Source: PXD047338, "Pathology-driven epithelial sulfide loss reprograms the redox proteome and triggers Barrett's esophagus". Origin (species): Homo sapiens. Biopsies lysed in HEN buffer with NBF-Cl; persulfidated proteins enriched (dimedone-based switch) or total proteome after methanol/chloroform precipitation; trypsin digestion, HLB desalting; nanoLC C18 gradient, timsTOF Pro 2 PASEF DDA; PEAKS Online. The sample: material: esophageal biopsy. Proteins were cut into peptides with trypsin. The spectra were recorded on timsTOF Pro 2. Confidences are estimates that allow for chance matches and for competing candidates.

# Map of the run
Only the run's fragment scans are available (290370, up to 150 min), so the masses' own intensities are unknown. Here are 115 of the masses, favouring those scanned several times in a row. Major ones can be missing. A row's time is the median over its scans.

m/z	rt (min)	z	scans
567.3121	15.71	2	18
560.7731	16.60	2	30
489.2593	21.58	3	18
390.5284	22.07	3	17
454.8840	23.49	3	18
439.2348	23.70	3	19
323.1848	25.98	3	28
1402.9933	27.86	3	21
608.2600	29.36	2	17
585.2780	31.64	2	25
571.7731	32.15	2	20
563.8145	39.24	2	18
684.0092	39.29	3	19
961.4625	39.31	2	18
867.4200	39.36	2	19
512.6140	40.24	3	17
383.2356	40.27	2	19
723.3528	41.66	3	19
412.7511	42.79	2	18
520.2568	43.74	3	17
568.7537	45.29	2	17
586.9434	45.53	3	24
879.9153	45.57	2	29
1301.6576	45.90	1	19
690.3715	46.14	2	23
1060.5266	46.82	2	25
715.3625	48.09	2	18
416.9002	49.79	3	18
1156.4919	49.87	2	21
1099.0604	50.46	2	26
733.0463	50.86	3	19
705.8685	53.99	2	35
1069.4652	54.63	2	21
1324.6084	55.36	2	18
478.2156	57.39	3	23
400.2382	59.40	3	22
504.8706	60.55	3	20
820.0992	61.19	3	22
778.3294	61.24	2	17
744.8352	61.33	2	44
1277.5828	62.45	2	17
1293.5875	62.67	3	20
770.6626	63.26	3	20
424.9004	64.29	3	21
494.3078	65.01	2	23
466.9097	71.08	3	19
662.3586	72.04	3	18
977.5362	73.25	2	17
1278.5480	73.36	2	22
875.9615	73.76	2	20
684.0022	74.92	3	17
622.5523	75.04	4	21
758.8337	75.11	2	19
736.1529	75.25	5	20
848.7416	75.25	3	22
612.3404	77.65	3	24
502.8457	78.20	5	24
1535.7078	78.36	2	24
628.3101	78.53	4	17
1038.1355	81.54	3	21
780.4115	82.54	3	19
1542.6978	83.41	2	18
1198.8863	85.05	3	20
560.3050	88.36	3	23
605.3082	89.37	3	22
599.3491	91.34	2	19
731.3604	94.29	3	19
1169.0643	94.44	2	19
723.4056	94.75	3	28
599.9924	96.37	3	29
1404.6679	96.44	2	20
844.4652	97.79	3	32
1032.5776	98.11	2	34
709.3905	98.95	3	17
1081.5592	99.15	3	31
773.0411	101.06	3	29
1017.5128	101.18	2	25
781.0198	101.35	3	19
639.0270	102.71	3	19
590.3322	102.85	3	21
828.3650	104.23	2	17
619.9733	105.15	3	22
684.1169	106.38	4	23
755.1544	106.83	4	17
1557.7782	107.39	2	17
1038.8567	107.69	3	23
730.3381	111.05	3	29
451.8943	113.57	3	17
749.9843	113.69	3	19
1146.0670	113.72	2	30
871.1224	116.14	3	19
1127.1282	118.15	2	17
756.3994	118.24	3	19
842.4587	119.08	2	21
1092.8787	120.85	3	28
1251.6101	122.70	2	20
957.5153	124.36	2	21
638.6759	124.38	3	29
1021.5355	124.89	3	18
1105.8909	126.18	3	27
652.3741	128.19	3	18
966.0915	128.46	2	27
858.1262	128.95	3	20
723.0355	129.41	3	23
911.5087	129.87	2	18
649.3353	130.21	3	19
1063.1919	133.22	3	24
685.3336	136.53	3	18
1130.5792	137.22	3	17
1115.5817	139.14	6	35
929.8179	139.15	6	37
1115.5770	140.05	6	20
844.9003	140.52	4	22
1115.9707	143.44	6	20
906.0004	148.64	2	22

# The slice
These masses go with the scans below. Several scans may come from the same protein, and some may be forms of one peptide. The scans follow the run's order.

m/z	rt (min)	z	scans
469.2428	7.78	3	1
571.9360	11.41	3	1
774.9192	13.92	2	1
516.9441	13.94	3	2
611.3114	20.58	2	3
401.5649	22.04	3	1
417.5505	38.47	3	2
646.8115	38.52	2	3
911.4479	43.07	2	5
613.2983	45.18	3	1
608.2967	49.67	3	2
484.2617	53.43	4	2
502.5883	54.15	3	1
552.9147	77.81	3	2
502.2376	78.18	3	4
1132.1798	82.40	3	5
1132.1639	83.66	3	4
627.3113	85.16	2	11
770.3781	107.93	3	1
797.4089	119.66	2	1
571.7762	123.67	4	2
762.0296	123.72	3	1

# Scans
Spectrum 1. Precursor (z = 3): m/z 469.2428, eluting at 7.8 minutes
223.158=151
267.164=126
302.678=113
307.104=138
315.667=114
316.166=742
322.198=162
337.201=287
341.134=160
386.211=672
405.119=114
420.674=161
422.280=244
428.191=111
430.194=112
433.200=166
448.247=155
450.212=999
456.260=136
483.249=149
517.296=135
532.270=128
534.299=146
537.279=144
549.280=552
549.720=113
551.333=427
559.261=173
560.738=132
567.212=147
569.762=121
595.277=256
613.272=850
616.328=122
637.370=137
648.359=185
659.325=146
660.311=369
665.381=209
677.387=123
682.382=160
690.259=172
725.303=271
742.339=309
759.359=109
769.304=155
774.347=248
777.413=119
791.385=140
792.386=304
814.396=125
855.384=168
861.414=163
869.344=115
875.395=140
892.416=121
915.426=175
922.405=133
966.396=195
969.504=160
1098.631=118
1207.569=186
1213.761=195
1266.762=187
Putative IDs:
1. KAHLTNQYM(ox)QR [fairly high]
From: Polyadenylate-binding protein 4 (PABPC4, Q13310)
Marked peaks: y3 450.212, y4 613.272, y6 855.384, y6^2 428.191, b3 337.201, b5 551.333, b6 665.381, y4-CH4SO 549.280, y6-CH4SO 791.385, y9-NH3^2 595.277, b5-NH3 534.299, b5-H2O^2 267.164, b6-NH3 648.359

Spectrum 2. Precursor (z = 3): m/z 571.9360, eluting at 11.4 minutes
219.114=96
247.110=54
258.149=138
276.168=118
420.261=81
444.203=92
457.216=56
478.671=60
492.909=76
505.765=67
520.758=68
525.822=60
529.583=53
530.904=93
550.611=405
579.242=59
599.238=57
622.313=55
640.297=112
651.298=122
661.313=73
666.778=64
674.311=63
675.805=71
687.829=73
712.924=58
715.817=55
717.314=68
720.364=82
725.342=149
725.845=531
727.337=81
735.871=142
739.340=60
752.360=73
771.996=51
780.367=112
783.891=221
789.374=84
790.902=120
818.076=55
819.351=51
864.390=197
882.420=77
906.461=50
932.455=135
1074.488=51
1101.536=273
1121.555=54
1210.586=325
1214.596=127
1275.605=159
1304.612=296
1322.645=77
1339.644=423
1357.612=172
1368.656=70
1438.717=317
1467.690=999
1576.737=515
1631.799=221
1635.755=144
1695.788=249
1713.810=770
Putative IDs:
1. M(ox)VQEAEKYKAEDEK [fairly high]
From: Heat shock cognate 71 kDa protein (HSPA8, P11142)
Marked peaks: y7 882.420, y8^2 505.765, y10 1210.586, y11 1339.644, y12 1467.690, y13^2 783.891, b2 247.110, y2-H2O 258.149, y9-H2O 1121.555, y11-H2O^2 661.313, y12-H2O^2 725.342, y12-NH3^2 725.845, b6-CH4SO 640.297, a2 219.114, p 1713.810, internal KYK 420.261

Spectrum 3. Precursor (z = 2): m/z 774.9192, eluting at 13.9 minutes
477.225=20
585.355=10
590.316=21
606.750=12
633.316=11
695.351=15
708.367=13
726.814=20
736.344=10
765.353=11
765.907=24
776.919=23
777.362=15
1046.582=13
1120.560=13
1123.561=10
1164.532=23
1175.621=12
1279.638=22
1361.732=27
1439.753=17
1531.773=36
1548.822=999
Putative IDs:
1. STGKENKITITNDK [fairly high]
From: Heat shock cognate 71 kDa protein (HSPA8, P11142) (or a close relative)
Marked peaks: y4 477.225, y5 590.316, y9 1046.582, y10 1175.621, p-H2O^2 765.907, p 1548.822

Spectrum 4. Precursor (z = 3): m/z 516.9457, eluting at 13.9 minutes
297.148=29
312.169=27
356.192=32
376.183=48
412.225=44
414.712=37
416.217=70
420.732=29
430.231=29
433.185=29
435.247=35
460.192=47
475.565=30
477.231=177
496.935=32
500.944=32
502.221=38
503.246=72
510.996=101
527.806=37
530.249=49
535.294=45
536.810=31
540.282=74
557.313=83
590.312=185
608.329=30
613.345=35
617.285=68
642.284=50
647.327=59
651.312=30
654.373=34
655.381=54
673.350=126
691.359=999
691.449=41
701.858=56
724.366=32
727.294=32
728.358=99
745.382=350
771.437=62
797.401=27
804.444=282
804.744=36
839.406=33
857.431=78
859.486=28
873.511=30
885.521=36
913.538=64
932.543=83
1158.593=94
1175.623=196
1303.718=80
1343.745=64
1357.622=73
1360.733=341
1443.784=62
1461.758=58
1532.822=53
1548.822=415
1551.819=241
The same neutral mass as scan 3, at another charge and at about the same time. Recurring here: scan 3's y4, y5 and y10.
Putative IDs:
1. STGKENKITITNDK [high]
From: Heat shock cognate 71 kDa protein (HSPA8, P11142) (or a close relative)
Marked peaks: y3 376.183, y4 477.231, y5 590.312, y6 691.359, y7 804.444, y8 932.543, y10 1175.623, y11 1303.718, y11^3 435.247, y12 1360.733, b5 503.246, b6 617.285, b7 745.382, b10^2 536.810, b13^2 701.858, y6-H2O 673.350, y10-NH3 1158.593, y13-H2O 1443.784, b4-H2O 356.192, b7-NH3 728.358, b8-H2O^2 420.732, b10-H2O^2 527.806, p 1548.822, internal TITN 430.231

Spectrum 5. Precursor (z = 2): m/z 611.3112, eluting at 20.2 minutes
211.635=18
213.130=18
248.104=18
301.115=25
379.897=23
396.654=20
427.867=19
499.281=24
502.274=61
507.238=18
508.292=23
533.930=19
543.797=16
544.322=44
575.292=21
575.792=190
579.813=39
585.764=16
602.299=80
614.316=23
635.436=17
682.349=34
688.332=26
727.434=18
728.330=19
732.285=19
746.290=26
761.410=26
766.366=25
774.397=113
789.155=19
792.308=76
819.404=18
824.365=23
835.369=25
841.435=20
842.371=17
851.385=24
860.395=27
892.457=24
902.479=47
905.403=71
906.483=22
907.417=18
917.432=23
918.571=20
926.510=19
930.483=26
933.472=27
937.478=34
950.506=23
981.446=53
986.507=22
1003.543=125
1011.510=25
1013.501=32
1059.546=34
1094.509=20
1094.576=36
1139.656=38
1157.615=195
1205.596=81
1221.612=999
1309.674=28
Putative IDs:
1. AM(ox)TKDNN(deam)LLGK [low]
2. AM(ox)TKDN(deam)NLLGK [very low]
From: Heat shock cognate 71 kDa protein (HSPA8, P11142) (or a close relative)
Marked peaks for the leading candidate: y7 774.397, y9 1003.543, y9^2 502.274, y10^2 575.792, b8 905.403, y9-NH3 986.507, b10-CH4SO 1011.510, p-H2O^2 602.299, p 1221.612

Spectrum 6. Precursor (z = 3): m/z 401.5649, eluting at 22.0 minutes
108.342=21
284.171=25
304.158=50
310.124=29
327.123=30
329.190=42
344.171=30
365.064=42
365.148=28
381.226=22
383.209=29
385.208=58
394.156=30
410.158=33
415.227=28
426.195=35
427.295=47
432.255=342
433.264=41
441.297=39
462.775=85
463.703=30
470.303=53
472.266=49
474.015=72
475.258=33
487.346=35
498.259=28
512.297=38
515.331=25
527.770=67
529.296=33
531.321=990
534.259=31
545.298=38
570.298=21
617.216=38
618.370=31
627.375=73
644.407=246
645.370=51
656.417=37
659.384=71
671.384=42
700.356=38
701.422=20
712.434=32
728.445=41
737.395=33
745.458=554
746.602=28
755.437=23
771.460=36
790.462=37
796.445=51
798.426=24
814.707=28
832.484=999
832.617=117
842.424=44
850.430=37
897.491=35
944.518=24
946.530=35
Putative IDs:
1. LEQSTIVKER [high]
From: Peptidyl-prolyl cis-trans isomerase FKBP4 (FKBP4, Q02790)
Marked peaks: y2 304.158, y3 432.255, y4 531.321, y5 644.407, y6 745.458, y7 832.484, y9^2 545.298, y3-NH3 415.227, y5-NH3 627.375, y8-NH3^2 472.266

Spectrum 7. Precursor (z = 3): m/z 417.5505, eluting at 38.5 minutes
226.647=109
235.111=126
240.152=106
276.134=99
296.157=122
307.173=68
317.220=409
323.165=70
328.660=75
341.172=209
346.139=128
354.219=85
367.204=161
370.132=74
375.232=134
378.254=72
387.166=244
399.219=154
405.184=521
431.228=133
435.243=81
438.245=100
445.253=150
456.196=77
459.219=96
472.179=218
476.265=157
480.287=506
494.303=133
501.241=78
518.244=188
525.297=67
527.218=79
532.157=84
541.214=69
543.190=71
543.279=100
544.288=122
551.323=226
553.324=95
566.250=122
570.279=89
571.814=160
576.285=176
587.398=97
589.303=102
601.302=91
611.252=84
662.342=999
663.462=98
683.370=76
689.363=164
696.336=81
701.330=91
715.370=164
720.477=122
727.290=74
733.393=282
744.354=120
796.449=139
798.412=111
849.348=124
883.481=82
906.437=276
Putative IDs:
1. M(ox)KEIAE(-h2o)AYLGK [fairly high]
From: Heat shock cognate 71 kDa protein (HSPA8, P11142)
Marked peaks: y3 317.220, y4 480.287, y5 551.323, y6 662.342, y7 733.393, y7^2 367.204, b2 276.134, b3 405.184, b5 589.303, y6-NH3^2 323.165, y7-H2O 715.370, b3-H2O 387.166, b4-NH3 501.241, b8-NH3^2 459.219

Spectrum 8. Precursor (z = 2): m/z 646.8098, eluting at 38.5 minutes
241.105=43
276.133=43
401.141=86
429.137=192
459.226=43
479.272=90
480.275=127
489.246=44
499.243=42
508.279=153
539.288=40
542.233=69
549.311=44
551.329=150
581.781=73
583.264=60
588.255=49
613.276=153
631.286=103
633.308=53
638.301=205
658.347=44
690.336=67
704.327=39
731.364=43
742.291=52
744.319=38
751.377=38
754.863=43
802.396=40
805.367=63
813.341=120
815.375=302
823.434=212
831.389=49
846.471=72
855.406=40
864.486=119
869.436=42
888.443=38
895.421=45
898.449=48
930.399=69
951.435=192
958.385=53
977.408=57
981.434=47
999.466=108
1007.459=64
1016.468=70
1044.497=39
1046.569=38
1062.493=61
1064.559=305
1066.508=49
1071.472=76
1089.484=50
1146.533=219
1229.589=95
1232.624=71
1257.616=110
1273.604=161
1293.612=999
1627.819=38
Against scan 7, the neutral mass is about 41.98 Da heavier. The peaks in common include that scan's b2, y4 and y5.
Putative IDs:
1. M(ox)KEIAEAYLGK plus an aluminium ion in place of three protons (+23.958 Da), site not determined [fairly high]
From: Heat shock cognate 71 kDa protein (HSPA8, P11142)
Marked peaks: y4 480.275, y5 551.329, y8 864.486, b2 276.133, b3 429.137, b4 542.233, b6 742.291, b7 813.341, b9 1089.484, y8-H2O 846.471, y9-H2O 999.466, b8-H2O 958.385, b9-H2O 1071.472, a3 401.141, p-NH3^2 638.301

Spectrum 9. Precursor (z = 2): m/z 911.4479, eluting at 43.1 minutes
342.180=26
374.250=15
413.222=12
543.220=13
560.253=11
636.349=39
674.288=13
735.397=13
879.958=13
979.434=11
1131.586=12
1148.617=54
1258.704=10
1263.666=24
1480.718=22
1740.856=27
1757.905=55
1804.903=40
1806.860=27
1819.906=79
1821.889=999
Putative IDs:
1. NQVAM(ox)NPTNTVFDAKR [fairly high]
From: Heat shock cognate 71 kDa protein (HSPA8, P11142)
Marked peaks: y3 374.250, y5 636.349, y10 1148.617, y13 1480.718, b3 342.180, b4 413.222, b5 560.253, b6 674.288, y10-NH3 1131.586, b5-NH3 543.220, p 1821.889

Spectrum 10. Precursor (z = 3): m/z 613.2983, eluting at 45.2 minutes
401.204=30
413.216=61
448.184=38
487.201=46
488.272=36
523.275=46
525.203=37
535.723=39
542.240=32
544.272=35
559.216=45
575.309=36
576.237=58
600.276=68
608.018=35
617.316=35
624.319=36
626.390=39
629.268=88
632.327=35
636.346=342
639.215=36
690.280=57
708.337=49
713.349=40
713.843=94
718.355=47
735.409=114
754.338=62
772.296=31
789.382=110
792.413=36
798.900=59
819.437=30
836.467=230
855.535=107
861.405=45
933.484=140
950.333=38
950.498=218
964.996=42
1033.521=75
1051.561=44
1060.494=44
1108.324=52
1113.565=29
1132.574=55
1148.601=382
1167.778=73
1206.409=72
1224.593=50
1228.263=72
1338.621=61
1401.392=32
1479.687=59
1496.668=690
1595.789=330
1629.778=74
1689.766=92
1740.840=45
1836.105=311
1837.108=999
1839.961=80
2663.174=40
Relative to scan 9, this peptide measures about 15.99 Da heavier. The peaks in common include that scan's b4, y5 and y10. Moved by the same mass: that scan's b5 to 576.237, b6 to 690.280.
Putative IDs:
1. NQVAM(diox)NPTNTVFDAKR [fairly high]
From: Heat shock cognate 71 kDa protein (HSPA8, P11142)
Marked peaks: y5 636.346, y6 735.409, y7 836.467, y8 950.498, y9 1051.561, y10 1148.601, y12^2 713.349, y14 1595.789, b4 413.216, b5 576.237, b6 690.280, y7-NH3 819.437, y8-NH3 933.484, y13-NH3 1479.687, y14-H2O^2 789.382, b5-NH3 559.216, internal VAM(diox)N 448.184

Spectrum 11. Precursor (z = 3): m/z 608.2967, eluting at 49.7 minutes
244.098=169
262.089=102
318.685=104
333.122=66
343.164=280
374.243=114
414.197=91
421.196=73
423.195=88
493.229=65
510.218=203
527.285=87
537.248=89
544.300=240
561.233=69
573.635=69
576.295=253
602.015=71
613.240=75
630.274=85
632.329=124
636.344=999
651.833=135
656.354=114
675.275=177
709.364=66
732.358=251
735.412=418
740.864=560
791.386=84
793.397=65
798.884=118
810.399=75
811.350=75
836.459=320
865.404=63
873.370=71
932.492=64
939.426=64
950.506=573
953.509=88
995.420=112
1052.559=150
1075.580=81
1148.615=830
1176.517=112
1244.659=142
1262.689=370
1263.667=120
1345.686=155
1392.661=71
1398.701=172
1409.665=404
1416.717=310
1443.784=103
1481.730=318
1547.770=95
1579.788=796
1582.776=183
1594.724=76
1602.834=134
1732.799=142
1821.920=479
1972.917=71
Against scan 9, this peptide measures about 0.99 Da heavier. Recurring here: that scan's y5 and y10. Moved by the same mass: that scan's b3 to 343.164, b5 to 561.233, b6 to 675.275.
Putative IDs:
1. N(deam)QVAM(ox)NPTNTVFDAKR [medium]
2. NQ(deam)VAM(ox)NPTNTVFDAKR [very low]
From: Heat shock cognate 71 kDa protein (HSPA8, P11142)
Marked peaks for the leading candidate: y5 636.344, y6 735.412, y7 836.459, y8 950.506, y10 1148.615, y12 1409.665, y13^2 740.864, y14 1579.788, b3 343.164, b4 414.197, b5 561.233, b6 675.275, b8 873.370, y8-H2O 932.492, y12-CH4SO 1345.686, y12-NH3 1392.661, y13-CH4SO 1416.717, y13-NH3^2 732.358, internal AM(ox)N 333.122

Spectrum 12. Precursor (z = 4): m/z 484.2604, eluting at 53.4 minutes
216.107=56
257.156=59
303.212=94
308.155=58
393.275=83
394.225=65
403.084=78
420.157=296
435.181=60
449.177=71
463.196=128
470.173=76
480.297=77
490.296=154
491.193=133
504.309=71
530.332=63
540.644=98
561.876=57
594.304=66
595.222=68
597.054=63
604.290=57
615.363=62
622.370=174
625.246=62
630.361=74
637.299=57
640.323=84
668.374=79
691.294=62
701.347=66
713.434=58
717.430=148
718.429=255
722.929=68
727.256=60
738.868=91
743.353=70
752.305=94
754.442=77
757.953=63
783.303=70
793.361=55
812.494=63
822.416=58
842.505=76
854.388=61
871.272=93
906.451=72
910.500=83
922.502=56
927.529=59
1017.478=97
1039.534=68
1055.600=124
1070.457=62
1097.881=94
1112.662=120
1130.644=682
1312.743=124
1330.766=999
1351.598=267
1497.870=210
Putative IDs:
1. SQGM(ox)ALSLGDKINLSQKK [fairly high]
From: Coatomer subunit beta (COPB1, P53618)
Marked peaks: y4 490.296, y6 717.430, y10 1130.644, y11^2 622.370, y12 1330.766, y14^2 757.953, b4 420.157, b5 491.193, y7-H2O 812.494, y9-H2O 1055.600, y10-H2O 1112.662, y12-H2O 1312.743, y13-H2O^2 713.434, y14-NH3 1497.870, a5 463.196

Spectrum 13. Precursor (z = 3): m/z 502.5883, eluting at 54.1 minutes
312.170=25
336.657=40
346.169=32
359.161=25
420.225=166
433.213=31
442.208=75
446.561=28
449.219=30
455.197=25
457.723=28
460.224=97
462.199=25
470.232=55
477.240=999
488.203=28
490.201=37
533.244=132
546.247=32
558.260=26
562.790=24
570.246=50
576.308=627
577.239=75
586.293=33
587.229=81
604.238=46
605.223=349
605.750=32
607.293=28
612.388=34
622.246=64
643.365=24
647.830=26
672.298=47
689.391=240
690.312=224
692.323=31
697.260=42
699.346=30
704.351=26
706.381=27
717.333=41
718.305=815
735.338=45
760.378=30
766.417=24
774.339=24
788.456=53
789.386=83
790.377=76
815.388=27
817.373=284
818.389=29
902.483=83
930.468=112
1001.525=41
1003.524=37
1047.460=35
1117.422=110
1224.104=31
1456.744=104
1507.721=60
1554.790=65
Putative IDs:
1. SQIHDIVLVGGSTR + an aluminium ion in place of three protons (+23.958 Da) (site open) [low]
From: Heat shock cognate 71 kDa protein (HSPA8, P11142), if the peptide is right
Marked peaks: y4 420.225, y5 477.240, y6 576.308, y7 689.391, y8 788.456, b5 605.223, b6 718.305, b7 817.373, b8 930.468, y3-NH3 346.169, b4-NH3 449.219, b12-NH3^2 607.293, a6 690.312

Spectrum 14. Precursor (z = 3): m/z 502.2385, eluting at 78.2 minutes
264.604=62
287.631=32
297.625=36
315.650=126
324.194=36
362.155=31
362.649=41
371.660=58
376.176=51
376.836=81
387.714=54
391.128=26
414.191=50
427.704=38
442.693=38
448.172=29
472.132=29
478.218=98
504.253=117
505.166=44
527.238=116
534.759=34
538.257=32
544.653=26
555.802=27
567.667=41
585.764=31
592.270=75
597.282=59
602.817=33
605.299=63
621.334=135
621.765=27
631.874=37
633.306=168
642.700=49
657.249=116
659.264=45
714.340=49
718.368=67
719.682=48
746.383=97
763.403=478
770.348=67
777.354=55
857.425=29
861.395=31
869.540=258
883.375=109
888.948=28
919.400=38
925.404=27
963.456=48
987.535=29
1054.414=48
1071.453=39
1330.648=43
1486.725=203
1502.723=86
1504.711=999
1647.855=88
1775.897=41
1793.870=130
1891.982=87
Putative IDs:
1. ARFEELNADLFR + an aluminium ion in place of three protons (+23.958 Da) (site open) [low]
From: Heat shock cognate 71 kDa protein (HSPA8, P11142) (or a close relative), if the peptide is right
Marked peaks: y5 621.334, b4 504.253, b5 657.249, b6 770.348, b7^2 442.693, b8^2 478.218, b10^2 592.270, p 1504.711

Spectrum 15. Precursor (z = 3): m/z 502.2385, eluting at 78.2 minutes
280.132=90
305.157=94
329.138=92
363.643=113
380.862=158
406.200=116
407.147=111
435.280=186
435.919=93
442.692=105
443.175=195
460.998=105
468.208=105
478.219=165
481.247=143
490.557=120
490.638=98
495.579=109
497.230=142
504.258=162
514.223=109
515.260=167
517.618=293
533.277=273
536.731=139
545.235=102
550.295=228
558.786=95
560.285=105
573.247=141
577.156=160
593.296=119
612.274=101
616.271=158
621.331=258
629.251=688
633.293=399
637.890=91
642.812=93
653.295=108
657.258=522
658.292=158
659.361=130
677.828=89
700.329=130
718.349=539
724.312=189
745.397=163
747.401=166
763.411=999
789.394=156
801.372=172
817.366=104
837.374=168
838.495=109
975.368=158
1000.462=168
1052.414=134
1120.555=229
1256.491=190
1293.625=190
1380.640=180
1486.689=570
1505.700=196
Putative IDs:
1. ARFEELNADLFR with an aluminium ion in place of three protons (+23.958 Da) (unlocalised) [low]
From: Heat shock cognate 71 kDa protein (HSPA8, P11142) (or a close relative), if the peptide is right
Marked peaks: y3 435.280, y4 550.295, y5 621.331, b4 504.258, b5 657.258, b5^2 329.138, b7^2 442.692, b8^2 478.219, y2-NH3 305.157, y4-NH3 533.277, y6-NH3 718.349

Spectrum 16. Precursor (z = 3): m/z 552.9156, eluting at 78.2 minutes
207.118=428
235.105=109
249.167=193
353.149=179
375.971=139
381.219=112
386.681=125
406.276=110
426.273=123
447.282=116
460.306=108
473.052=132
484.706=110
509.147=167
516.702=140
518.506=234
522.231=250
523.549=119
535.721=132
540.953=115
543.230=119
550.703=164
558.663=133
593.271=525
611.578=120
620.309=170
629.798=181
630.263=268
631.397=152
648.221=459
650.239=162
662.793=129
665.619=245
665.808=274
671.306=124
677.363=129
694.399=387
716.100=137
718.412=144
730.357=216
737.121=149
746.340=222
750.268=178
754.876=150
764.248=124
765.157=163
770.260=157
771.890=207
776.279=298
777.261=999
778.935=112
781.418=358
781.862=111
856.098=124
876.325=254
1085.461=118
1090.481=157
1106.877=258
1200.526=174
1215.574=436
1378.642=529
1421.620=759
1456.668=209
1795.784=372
Putative IDs:
1. SFYPEEVSSM(ox)VLTK + an aluminium ion in place of three protons (+23.958 Da) (site open) [low]
From: Heat shock cognate 71 kDa protein (HSPA8, P11142), if the peptide is right
Marked peaks: y4 460.306, y7 781.418, b2 235.105, b5 648.221, b6 777.261, b7 876.325

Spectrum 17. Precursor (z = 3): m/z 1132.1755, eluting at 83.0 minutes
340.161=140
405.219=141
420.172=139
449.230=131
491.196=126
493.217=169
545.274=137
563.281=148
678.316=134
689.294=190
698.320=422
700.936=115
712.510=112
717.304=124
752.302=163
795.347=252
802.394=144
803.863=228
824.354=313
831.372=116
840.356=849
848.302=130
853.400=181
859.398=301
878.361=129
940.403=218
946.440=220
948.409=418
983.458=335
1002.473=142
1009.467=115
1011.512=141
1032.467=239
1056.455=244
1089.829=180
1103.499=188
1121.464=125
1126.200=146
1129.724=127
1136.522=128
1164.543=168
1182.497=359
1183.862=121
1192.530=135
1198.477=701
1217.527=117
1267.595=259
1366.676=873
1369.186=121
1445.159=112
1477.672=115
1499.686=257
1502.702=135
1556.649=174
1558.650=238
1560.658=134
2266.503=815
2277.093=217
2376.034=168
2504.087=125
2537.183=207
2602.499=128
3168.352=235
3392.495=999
Putative IDs:
1. LYQSAGGM(diox)PGGMP(ox)GGFPGGGAPPSGGASSGPTIEEVD [very low]
2. LYQSAGGM(diox)P(ox)GGMPGGFPGGGAPPSGGASSGPTIEEVD [very low]
3. LYQSAGGM(diox)PGGM(ox)PGGFPGGGAPPSGGASSGPTIEEVD [very low]
From: Heat shock cognate 71 kDa protein (HSPA8, P11142), if the peptide is right
Marked peaks for the leading candidate: y4 491.196, y7 802.394, y8 859.398, y9 946.440, y16 1499.686, b3 405.219, b5 563.281, b8 840.356, b12 1182.497, b16 1556.649, b5-H2O 545.274

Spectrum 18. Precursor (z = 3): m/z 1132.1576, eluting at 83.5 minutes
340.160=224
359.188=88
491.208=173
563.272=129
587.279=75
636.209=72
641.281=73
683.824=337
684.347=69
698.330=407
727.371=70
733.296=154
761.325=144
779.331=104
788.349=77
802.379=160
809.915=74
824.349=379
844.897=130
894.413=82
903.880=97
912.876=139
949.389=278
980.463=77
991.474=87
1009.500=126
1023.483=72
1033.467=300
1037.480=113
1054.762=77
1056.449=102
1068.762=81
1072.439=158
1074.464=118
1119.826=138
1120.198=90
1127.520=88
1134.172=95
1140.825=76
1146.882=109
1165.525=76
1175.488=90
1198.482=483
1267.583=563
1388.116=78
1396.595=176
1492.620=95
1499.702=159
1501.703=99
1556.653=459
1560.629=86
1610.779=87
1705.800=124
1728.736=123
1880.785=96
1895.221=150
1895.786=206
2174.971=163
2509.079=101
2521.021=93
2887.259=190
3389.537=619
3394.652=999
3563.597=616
Putative IDs:
1. LYQSAGGM(ox)PGGM(diox)PGGFPGGGAPPSGGASSGPTIEEVD [very low]
From: Heat shock cognate 71 kDa protein (HSPA8, P11142), if the peptide is right
Marked peaks: y4 491.208, y7 802.379, y10 1033.467, y16 1499.702, b5 563.272, b8 824.349, b12 1198.482, b16 1556.653, b21 1895.786, b33-NH3 2887.259, internal PGGGA 340.160

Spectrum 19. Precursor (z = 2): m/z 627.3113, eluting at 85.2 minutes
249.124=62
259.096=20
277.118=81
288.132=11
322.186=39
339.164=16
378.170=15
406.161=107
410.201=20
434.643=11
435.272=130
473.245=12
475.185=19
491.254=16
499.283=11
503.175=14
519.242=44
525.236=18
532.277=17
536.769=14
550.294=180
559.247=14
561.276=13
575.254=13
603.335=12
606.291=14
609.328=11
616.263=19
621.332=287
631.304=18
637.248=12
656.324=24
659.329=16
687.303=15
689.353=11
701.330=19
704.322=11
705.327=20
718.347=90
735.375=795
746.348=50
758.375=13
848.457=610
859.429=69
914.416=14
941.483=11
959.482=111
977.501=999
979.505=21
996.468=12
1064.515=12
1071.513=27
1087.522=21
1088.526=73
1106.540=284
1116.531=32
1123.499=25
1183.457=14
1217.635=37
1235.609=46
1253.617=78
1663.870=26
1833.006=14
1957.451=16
Putative IDs:
1. FEELNADLFR [high]
From: Heat shock cognate 71 kDa protein (HSPA8, P11142) (or a close relative)
Marked peaks: y2 322.186, y3 435.272, y4 550.294, y5 621.332, y6 735.375, y7 848.457, y8 977.501, y9 1106.540, b2 277.118, b3 406.161, b4 519.242, b6 704.322, y6-NH3 718.347, y8-H2O 959.482, y9-H2O 1088.526, b5-NH3 616.263, b6-NH3 687.303, b8-H2O 914.416, a2 249.124, p 1253.617

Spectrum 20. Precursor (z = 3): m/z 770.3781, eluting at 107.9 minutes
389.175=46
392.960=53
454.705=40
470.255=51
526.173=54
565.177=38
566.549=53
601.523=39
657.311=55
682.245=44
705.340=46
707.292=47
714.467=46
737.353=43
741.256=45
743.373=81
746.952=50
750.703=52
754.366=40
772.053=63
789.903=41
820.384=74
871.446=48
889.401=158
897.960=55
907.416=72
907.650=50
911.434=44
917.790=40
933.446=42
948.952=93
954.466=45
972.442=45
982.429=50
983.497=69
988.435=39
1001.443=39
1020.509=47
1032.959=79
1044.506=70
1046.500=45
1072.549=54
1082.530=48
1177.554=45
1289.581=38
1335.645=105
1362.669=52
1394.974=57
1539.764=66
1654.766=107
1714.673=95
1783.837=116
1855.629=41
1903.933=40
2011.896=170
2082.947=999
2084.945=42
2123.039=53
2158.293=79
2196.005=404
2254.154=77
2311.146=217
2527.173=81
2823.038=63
Putative IDs:
1. ILADLEDYLNELW(ox)EDKEGK [fairly high]
From: Eukaryotic translation initiation factor 3 subunit C (EIF3C, Q99613) (or a close relative)
Marked peaks: y6 705.340, y7 907.416, y8 1020.509, y13 1654.766, y14 1783.837, y15^2 948.952, y16 2011.896, y17 2082.947, y18 2196.005, b8 933.446, y7-H2O 889.401, y17-H2O^2 1032.959, b17-H2O^2 1044.506

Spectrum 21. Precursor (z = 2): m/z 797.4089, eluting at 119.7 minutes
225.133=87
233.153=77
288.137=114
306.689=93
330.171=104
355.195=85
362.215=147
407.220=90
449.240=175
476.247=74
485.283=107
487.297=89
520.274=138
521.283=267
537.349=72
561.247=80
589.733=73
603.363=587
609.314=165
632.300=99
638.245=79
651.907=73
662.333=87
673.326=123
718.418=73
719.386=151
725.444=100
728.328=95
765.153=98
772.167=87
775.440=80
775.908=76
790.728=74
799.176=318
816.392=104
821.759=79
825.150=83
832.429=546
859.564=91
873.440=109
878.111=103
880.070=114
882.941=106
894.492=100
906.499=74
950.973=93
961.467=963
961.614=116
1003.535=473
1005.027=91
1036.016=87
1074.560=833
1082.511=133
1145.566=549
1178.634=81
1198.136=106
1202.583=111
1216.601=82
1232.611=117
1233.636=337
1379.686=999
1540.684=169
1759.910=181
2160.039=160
Putative IDs:
1. TIFSALENDPLFAR [high]
From: Peroxisomal acyl-coenzyme A oxidase 3 (ACOX3, O15254)
Marked peaks: y5 603.363, y7 832.429, y8 961.467, y9 1074.560, y11 1232.611, y12 1379.686, b4 449.240, b5 520.274

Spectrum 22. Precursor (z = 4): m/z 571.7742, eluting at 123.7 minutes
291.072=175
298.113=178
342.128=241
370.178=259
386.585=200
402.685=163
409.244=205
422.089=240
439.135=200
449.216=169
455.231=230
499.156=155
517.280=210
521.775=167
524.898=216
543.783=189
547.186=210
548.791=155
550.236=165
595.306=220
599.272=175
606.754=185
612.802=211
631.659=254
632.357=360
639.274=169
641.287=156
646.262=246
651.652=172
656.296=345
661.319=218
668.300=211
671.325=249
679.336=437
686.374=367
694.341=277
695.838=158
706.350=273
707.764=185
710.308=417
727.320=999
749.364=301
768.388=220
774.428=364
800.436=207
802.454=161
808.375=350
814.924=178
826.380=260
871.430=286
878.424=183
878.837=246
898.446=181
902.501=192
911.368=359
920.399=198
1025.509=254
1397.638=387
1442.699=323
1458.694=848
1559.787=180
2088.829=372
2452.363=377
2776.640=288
Putative IDs: unidentified

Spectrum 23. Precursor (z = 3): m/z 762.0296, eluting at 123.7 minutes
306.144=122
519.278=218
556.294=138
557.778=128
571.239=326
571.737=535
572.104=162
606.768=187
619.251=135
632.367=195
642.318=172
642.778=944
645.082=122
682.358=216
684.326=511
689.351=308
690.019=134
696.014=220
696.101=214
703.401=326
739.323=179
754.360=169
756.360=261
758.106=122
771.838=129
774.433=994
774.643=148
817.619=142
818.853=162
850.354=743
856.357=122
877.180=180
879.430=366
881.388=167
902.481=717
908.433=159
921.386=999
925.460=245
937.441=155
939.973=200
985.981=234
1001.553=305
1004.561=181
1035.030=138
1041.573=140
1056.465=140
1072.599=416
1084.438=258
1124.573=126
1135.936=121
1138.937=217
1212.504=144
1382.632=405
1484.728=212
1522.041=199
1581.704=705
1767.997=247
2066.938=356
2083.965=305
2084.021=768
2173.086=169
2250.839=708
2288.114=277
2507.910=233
Putative IDs:
1. SINPDEAVAYGAAVQAAILSGDK + an aluminium ion in place of three protons (+23.958 Da) (site open) [fairly high]
From: Heat shock cognate 71 kDa protein (HSPA8, P11142)
Marked peaks: y5 519.278, y6 632.367, y7 703.401, y8 774.433, y9 902.481, y10 1001.553, y11 1072.599, y14^2 682.358, y18^2 879.430, y21 2083.965, b8 850.354, b9 921.386, b10 1084.438, b12 1212.504, b14 1382.632, b16 1581.704, y21-NH3 2066.938, p-NH3^3 756.360

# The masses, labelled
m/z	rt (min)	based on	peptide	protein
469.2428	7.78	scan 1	KAHLTNQYM(ox)QR	PABPC4
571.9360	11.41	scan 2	M(ox)VQEAEKYKAEDEK	HSPA8
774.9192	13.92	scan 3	STGKENKITITNDK	HSPA8 (or a close relative)
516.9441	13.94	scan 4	STGKENKITITNDK	HSPA8 (or a close relative)
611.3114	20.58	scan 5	AM(ox)TKDNN(deam)LLGK (site uncertain)	HSPA8 (or a close relative)
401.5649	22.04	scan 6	LEQSTIVKER	FKBP4
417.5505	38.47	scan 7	M(ox)KEIAE(-h2o)AYLGK	HSPA8
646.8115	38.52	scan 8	M(ox)KEIAEAYLGK and an aluminium ion in place of three protons (+23.958 Da), position not fixed by the fragments	HSPA8
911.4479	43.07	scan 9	NQVAM(ox)NPTNTVFDAKR	HSPA8
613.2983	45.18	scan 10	NQVAM(diox)NPTNTVFDAKR	HSPA8
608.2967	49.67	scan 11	N(deam)QVAM(ox)NPTNTVFDAKR (site uncertain)	HSPA8
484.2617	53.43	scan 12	SQGM(ox)ALSLGDKINLSQKK	COPB1
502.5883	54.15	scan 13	SQIHDIVLVGGSTR with an aluminium ion in place of three protons (+23.958 Da) (unlocalised) (only a guess)	HSPA8, if the peptide is right
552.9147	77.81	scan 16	SFYPEEVSSM(ox)VLTK plus an aluminium ion in place of three protons (+23.958 Da), site not determined (only a guess)	HSPA8, if the peptide is right
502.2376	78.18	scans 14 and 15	ARFEELNADLFR, carrying an aluminium ion in place of three protons (+23.958 Da) at an undetermined site (only a guess)	HSPA8 (or a close relative), if the peptide is right
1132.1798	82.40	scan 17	LYQSAGGM(diox)PGGMP(ox)GGFPGGGAPPSGGASSGPTIEEVD (only a guess)	HSPA8, if the peptide is right
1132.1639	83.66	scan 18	LYQSAGGM(ox)PGGM(diox)PGGFPGGGAPPSGGASSGPTIEEVD (only a guess)	HSPA8, if the peptide is right
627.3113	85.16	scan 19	FEELNADLFR	HSPA8 (or a close relative)
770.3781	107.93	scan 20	ILADLEDYLNELW(ox)EDKEGK	EIF3C (or a close relative)
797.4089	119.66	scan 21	TIFSALENDPLFAR	ACOX3
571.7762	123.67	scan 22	unknown	-
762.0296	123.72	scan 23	SINPDEAVAYGAAVQAAILSGDK plus an aluminium ion in place of three protons (+23.958 Da), site not determined	HSPA8

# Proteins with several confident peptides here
- Scans 2, 3, 4, 5, 7, 8, 9, 10, 11, 19 and 23: 7 peptides of Heat shock cognate 71 kDa protein (HSPA8, P11142). These scans cover residues 57-72, 127-137, 302-311, 362-384, 448-458, 494-507 and 518-531 of its 646 residues. 3 of the peptides could also come from a close relative. Scans 13, 14, 15, 16, 17 and 18 may belong here too.